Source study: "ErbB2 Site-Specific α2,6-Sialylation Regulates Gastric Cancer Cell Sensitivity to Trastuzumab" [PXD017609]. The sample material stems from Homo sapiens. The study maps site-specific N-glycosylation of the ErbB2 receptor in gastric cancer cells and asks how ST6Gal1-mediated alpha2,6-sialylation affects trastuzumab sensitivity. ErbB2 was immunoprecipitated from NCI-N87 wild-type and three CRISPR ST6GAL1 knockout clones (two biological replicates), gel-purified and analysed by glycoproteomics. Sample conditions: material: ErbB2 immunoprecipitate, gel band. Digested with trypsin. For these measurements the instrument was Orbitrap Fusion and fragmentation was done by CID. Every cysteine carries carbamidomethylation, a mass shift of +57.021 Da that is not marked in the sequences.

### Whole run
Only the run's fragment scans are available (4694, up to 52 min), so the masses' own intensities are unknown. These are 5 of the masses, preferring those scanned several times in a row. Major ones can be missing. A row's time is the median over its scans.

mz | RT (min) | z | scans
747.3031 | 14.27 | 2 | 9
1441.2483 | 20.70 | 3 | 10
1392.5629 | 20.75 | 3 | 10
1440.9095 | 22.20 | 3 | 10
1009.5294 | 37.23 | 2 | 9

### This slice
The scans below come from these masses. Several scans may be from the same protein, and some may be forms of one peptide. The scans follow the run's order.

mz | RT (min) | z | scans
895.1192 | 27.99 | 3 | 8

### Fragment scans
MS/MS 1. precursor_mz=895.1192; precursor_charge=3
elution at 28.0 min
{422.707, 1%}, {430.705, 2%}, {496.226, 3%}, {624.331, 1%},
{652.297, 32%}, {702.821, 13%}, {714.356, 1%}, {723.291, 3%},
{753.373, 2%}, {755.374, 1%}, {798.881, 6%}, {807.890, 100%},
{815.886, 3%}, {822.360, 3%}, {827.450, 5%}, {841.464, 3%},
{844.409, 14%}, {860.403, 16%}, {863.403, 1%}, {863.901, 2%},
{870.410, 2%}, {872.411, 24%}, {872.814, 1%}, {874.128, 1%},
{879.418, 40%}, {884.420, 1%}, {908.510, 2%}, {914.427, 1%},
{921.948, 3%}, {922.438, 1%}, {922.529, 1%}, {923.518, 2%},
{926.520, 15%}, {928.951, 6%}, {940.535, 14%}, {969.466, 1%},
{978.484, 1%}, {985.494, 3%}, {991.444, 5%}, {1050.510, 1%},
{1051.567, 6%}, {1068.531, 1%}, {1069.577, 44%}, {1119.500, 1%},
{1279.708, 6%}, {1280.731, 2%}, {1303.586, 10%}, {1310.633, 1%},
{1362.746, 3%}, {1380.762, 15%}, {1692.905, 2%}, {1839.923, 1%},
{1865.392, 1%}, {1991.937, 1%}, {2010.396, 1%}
Leading candidate: LLQETELVE[Methyl]PLTPSGAM[Oxidation]PNQAQMR 30%; alternatively LLQETELVE[Methyl]PLTPSGAMPNQAQM[Oxidation]R 5%
Too few site-determining ions to place the modification firmly.
Source protein: Receptor tyrosine-protein kinase erbB-2 (ERBB2, P04626), if the peptide is right
Peak annotations (best match):
y(7): 844.409
y(7)++: 422.707
y(8): 991.444
y(8)++: 496.226
y(10): 1119.500
y(12): 1303.586
y(12)++: 652.297
y(13)++: 702.821
y(15)++: 807.890
y(16)++: 879.418
y(17)++: 928.951
y(18)++: 985.494
b(7): 827.450
b(8): 926.520
b(9): 1069.577
b(11): 1279.708
b(12): 1380.762
b(16): 1692.905
y(15)-H2O++: 798.881
y(16)-H2O++: 870.410
b(8)-H2O: 908.510
b(9)-H2O: 1051.567
b(12)-H2O: 1362.746

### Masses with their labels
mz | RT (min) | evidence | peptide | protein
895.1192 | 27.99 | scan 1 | LLQETELVE[Methyl]PLTPSGAM[Oxidation]PNQAQMR (only a guess) | ERBB2, if the peptide is right